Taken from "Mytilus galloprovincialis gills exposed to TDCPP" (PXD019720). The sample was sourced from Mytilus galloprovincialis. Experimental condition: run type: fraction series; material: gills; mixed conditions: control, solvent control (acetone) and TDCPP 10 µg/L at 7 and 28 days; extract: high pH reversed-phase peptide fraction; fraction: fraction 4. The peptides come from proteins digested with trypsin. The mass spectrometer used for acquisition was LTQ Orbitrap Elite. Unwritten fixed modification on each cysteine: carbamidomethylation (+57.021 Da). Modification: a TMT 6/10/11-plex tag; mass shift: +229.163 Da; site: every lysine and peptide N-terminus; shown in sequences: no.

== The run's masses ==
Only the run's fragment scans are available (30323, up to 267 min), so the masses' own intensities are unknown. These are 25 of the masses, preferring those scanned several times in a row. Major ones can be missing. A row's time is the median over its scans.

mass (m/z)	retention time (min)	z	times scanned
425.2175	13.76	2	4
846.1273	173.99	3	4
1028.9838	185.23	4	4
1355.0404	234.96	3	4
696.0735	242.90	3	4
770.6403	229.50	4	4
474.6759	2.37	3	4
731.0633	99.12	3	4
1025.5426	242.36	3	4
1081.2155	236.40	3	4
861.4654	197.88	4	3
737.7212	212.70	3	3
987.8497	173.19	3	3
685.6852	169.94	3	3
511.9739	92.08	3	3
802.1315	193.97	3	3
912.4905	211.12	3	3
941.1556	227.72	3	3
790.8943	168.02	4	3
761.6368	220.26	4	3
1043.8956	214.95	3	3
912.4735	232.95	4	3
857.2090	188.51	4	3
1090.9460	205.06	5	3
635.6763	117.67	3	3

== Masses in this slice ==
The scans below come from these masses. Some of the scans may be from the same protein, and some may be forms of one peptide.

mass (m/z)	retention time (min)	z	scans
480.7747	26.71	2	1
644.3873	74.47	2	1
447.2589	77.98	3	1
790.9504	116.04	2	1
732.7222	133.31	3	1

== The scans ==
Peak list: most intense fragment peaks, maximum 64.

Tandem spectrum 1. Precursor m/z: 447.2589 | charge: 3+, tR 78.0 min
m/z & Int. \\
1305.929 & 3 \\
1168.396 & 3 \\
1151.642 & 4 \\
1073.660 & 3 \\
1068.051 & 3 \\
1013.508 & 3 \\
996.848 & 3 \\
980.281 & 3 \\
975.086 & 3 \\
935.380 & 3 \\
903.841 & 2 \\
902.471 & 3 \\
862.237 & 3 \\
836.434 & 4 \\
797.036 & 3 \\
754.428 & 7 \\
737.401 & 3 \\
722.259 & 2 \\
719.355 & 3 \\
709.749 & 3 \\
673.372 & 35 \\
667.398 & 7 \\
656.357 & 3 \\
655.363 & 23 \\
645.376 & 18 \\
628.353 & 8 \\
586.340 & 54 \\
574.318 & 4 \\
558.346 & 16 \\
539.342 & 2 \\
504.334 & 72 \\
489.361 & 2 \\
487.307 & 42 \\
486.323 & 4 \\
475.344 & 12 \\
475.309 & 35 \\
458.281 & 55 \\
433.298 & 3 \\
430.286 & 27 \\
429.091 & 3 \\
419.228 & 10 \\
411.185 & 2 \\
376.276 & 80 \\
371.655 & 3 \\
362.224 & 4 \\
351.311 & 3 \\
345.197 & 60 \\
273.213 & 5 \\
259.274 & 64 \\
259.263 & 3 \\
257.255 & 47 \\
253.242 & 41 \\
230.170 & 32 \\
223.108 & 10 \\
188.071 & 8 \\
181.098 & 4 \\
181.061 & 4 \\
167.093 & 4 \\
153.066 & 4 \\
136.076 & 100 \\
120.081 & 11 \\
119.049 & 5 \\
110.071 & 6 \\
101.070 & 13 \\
Potential peptides:
  DIQSYQK, confident, 99%
From: Peroxiredoxin 6, 1-Cys peroxiredoxin (MGAL_10B004040, A0A8B6FA66)
Identified fragments: Imm-Q = 101.070 | Imm-Y = 136.076 | whole tag = 230.170 | b1 = 345.197 | y1 = 376.276 | a2 = 430.286 | b2 = 458.281 | y2-H2O = 486.323 | y2-NH3 = 487.307 | y2 = 504.334 | a3 = 558.346 | b3 = 586.340 | a4 = 645.376 | b4-H2O = 655.363 | y3 = 667.398 | b4 = 673.372 | y4-NH3 = 737.401 | y4 = 754.428 | b5 = 836.434

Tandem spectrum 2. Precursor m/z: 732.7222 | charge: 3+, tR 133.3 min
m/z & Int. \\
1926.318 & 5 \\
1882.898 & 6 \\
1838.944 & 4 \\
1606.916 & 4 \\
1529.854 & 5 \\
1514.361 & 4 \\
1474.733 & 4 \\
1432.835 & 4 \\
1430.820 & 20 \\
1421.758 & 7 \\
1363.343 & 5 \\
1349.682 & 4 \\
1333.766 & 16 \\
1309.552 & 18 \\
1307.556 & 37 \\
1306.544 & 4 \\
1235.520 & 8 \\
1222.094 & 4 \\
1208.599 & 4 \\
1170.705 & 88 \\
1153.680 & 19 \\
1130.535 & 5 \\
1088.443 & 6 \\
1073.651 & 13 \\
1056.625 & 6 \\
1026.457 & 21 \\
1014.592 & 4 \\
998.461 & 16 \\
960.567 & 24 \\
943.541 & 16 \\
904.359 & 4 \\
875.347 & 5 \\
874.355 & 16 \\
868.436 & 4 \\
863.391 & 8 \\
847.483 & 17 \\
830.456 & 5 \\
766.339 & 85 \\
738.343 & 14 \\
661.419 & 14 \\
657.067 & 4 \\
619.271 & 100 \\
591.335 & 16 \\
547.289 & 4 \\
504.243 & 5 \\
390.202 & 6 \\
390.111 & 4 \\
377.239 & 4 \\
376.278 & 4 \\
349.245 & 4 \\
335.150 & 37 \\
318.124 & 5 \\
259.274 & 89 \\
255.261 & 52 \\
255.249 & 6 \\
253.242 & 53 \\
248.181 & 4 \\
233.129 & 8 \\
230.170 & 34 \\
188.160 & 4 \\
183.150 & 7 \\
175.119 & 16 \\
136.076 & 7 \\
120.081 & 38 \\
Potential peptides:
  CGGDFPYPIIADKER, confident, 99%
From: Peroxiredoxin 6, 1-Cys peroxiredoxin (MGAL_10B004040, A0A8B6FA66)
Identified fragments: Imm-F = 120.081 | Imm-Y = 136.076 | y1 = 175.119 | whole tag = 230.170 | b1 = 390.202 | b3 = 504.243 | b4 = 619.271 | y3 = 661.419 | a5 = 738.343 | b5 = 766.339 | y5-NH3 = 830.456 | y5 = 847.483 | b6 = 863.391 | y6-NH3 = 943.541 | y6 = 960.567 | a7 = 998.461 | b7 = 1026.457 | y7-NH3 = 1056.625 | y7 = 1073.651 | y8-NH3 = 1153.680 | y8 = 1170.705 | y9 = 1333.766 | b10 = 1349.682 | y10 = 1430.820

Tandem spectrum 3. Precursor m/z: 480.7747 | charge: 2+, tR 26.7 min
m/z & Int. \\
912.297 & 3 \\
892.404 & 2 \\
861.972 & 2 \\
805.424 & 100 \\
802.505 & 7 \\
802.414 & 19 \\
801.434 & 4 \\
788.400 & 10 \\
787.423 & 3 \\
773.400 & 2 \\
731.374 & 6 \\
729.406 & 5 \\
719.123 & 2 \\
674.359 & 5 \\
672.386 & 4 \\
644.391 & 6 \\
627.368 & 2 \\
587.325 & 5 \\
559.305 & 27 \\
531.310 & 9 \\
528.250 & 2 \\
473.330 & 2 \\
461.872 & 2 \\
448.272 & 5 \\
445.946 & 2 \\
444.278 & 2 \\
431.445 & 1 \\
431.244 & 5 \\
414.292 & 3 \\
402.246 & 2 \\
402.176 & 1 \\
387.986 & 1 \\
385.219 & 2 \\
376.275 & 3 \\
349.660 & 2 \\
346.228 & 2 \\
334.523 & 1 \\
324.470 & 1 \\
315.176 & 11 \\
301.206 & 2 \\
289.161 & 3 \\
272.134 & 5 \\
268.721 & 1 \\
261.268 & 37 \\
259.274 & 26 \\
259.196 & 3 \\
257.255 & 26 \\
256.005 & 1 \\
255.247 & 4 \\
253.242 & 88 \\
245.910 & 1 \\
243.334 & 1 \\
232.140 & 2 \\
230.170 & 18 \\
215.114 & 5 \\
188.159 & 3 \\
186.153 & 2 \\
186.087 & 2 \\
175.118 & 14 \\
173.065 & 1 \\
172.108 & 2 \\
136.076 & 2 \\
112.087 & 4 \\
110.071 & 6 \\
Potential peptides:
  GSGQLGGR, probable, 95%
From: Uncharacterized protein (MGAL_10B020115, A0A8B6EIG4)
Identified fragments: Imm-R-NH3 = 112.087 | y1 = 175.118 | y2-NH3 = 215.114 | whole tag = 230.170 | y2 = 232.140 | a1 = 259.196 | y3-NH3 = 272.134 | y3 = 289.161 | a2 = 346.228 | y4-NH3 = 385.219 | y4 = 402.246 | b3 = 431.244 | a4 = 531.310 | b4 = 559.305 | y6 = 587.325 | a5 = 644.391 | b5 = 672.386 | y7 = 674.359 | b6 = 729.406

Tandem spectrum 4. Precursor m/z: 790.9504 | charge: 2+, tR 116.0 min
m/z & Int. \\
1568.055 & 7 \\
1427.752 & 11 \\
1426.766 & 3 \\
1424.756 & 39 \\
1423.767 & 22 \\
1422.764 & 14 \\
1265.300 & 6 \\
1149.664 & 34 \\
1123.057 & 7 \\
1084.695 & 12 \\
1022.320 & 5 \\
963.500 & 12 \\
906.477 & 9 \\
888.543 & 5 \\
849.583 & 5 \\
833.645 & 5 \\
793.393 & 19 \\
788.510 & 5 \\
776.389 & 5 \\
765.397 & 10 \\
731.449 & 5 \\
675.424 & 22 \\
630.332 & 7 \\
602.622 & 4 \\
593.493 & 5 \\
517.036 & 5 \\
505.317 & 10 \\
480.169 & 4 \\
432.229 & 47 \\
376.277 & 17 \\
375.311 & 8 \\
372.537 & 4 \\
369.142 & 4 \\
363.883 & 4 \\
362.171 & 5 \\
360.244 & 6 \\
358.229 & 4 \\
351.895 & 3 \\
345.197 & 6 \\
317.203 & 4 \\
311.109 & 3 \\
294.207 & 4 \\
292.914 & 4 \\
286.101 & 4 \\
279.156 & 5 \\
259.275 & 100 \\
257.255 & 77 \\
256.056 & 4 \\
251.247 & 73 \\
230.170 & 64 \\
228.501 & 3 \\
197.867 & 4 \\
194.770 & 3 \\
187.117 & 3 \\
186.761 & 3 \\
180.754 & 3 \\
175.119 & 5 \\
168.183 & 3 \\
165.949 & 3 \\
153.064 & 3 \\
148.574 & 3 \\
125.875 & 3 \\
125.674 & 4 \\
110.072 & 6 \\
Potential peptides:
  SDPTYIGIEK, confident, 99%
From: Apple domain-containing protein (MGAL_10B049696, A0A8B6CCQ6)
Identified fragments: whole tag = 230.170 | b1 = 317.203 | PTY internal = 362.171 | y1 = 376.277 | b2 = 432.229 | y2 = 505.317 | b4 = 630.332 | y4 = 675.424 | a5 = 765.397 | y5 = 788.510 | b5 = 793.393 | b6 = 906.477 | b7 = 963.500 | y8 = 1149.664

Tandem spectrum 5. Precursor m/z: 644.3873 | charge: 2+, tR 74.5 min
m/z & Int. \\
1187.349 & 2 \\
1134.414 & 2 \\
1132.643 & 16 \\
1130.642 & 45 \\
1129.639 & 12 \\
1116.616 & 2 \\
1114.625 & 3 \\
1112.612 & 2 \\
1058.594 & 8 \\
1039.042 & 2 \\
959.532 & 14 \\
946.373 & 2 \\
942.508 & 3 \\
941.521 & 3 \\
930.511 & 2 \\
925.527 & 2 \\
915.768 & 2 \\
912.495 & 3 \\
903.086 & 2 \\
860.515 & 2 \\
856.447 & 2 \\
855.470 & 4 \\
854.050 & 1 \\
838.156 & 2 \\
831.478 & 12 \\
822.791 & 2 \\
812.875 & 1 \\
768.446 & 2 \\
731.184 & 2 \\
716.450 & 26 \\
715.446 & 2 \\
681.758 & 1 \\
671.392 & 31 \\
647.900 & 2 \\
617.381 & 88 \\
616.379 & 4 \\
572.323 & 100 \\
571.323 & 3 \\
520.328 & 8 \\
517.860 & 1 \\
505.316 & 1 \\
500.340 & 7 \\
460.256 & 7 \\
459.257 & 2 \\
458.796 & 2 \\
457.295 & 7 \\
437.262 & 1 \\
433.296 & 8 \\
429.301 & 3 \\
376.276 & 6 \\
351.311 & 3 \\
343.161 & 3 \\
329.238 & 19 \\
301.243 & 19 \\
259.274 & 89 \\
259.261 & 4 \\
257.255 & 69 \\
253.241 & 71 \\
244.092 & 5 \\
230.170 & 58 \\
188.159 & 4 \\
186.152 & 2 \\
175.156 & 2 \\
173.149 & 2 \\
Potential peptides:
  VQDVPSGK, confident, 99%
From: Peroxiredoxin 6, 1-Cys peroxiredoxin (MGAL_10B004040, A0A8B6FA66)
Identified fragments: whole tag = 230.170 | QD internal = 244.092 | a1 = 301.243 | b1 = 329.238 | QDV internal = 343.161 | y1 = 376.276 | a2 = 429.301 | y2 = 433.296 | b2 = 457.295 | y3 = 520.328 | b3 = 572.323 | y4 = 617.381 | b4 = 671.392 | y5 = 716.450 | b5 = 768.446 | y6 = 831.478 | b6 = 855.470 | b7 = 912.495 | y7-H2O = 941.521 | y7-NH3 = 942.508 | y7 = 959.532

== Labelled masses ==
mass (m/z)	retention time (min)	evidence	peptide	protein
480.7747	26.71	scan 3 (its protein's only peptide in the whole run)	GSGQLGGR	Uncharacterized protein (A0A8B6EIG4) (rests on one peptide)
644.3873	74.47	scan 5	VQDVPSGK	Peroxiredoxin 6, 1-Cys peroxiredoxin (A0A8B6FA66)
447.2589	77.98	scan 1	DIQSYQK	Peroxiredoxin 6, 1-Cys peroxiredoxin (A0A8B6FA66)
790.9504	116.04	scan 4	SDPTYIGIEK	Apple domain-containing protein (A0A8B6CCQ6)
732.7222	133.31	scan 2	CGGDFPYPIIADKER	Peroxiredoxin 6, 1-Cys peroxiredoxin (A0A8B6FA66)

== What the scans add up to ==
- Scans 1, 2 and 5: 3 peptides of Peroxiredoxin 6, 1-Cys peroxiredoxin (MGAL_10B004040, A0A8B6FA66). These scans cover residues 91-112 and 211-218 of its 227 residues.